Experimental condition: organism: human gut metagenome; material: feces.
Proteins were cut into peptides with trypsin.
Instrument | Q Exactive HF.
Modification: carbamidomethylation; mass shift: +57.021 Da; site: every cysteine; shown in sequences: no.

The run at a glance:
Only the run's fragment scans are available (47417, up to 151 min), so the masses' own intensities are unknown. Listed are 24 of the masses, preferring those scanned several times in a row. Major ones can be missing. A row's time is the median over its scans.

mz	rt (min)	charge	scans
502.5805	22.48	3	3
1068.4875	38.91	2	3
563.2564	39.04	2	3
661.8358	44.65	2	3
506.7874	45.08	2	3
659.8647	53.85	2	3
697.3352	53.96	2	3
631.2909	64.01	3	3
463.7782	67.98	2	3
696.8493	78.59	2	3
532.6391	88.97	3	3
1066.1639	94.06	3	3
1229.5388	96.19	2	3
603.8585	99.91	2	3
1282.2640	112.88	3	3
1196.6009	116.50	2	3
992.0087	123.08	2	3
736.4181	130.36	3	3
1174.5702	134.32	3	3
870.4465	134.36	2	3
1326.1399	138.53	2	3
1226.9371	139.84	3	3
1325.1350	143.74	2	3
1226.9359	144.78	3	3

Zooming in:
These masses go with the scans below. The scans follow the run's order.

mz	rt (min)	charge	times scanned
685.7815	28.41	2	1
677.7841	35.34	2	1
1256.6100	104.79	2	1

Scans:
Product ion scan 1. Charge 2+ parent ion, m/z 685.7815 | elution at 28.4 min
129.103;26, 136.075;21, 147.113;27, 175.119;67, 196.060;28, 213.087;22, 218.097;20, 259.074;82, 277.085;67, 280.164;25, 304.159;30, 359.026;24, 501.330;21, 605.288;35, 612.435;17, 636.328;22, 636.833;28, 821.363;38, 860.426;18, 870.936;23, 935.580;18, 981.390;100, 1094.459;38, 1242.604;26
Likeliest peptide: EM[Oxidation]ICSETAEER
Confidence: near certain, 99%
Annotation:
175.119,y1
304.159,y2
605.288,y5
821.363,y7
981.390,y8
277.085,b2
213.087,b2-CH4SO
259.074,b2-H2O

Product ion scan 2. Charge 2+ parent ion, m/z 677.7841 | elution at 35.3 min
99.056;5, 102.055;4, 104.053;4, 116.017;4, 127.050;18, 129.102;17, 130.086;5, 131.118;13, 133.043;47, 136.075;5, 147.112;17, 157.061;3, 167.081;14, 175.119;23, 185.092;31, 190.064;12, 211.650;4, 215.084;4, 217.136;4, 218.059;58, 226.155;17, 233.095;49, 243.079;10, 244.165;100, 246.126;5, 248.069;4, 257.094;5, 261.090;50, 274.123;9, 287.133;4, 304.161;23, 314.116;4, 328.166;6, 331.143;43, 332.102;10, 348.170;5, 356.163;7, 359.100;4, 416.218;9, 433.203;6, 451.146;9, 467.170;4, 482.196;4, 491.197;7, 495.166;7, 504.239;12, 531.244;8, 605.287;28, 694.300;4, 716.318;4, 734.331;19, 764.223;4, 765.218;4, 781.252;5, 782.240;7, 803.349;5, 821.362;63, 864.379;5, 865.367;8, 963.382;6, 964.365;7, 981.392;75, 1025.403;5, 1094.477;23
Against scan 1, this peptide measures about 15.99 Da lighter. Recurring here: scan 1's y1, y2, y5, y7 and y8. Moved by the same mass: scan 1's b2 to 261.090.
Likeliest peptide: EMICSETAEER
Confidence: near certain, 99%
Annotation:
175.119,y1
304.161,y2
433.203,y3
504.239,y4
605.287,y5
734.331,y6
821.362,y7
981.392,y8
491.197,y8^2
1094.477,y9
261.090,b2
287.133,y2-NH3
716.318,y6-H2O
803.349,y7-H2O
963.382,y8-H2O
964.365,y8-NH3
482.196,y8-H2O^2
243.079,b2-H2O
356.163,b3-H2O
102.055,a1
233.095,a2
246.126,internal IC-CO
248.069,internal CS
274.123,internal IC
104.053,immonium M
133.043,immonium C(cam)

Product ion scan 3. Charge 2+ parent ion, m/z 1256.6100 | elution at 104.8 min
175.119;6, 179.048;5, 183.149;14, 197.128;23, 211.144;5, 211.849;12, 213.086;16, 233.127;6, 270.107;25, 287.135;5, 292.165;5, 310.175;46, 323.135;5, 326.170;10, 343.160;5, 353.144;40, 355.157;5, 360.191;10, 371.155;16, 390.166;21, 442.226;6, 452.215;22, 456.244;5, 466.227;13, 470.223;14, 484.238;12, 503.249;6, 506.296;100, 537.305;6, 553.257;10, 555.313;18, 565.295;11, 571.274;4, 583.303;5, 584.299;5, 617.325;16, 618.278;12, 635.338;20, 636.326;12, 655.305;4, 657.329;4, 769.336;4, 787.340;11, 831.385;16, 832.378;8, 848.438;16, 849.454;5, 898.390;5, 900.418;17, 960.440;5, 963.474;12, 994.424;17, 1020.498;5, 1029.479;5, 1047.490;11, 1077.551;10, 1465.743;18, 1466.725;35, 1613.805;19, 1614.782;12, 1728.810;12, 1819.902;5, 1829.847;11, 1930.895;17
Likeliest peptide: LPDGTVTTDFPYEIDNVEPVYK
Confidence: near certain, 99%
Annotation:
310.175,y2
506.296,y4
635.338,y5
848.438,y7
963.474,y8
1465.743,y12
211.144,b2
326.170,b3
484.238,b5
583.303,b6
900.418,b9
1047.490,b10
292.165,y2-H2O
617.325,y5-H2O
466.227,b5-H2O
565.295,b6-H2O
1029.479,b10-H2O
183.149,a2
456.244,a5
555.313,a6
270.107,internal PDG
343.160,internal IDN
360.191,internal PVY
371.155,internal PDGT
390.166,internal PYE
442.226,internal IDNV
470.223,internal PDGTV
503.249,internal PYEI
618.278,internal PYEID

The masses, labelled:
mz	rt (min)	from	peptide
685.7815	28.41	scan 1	EM[Oxidation]ICSETAEER
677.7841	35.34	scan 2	EMICSETAEER
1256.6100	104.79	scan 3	LPDGTVTTDFPYEIDNVEPVYK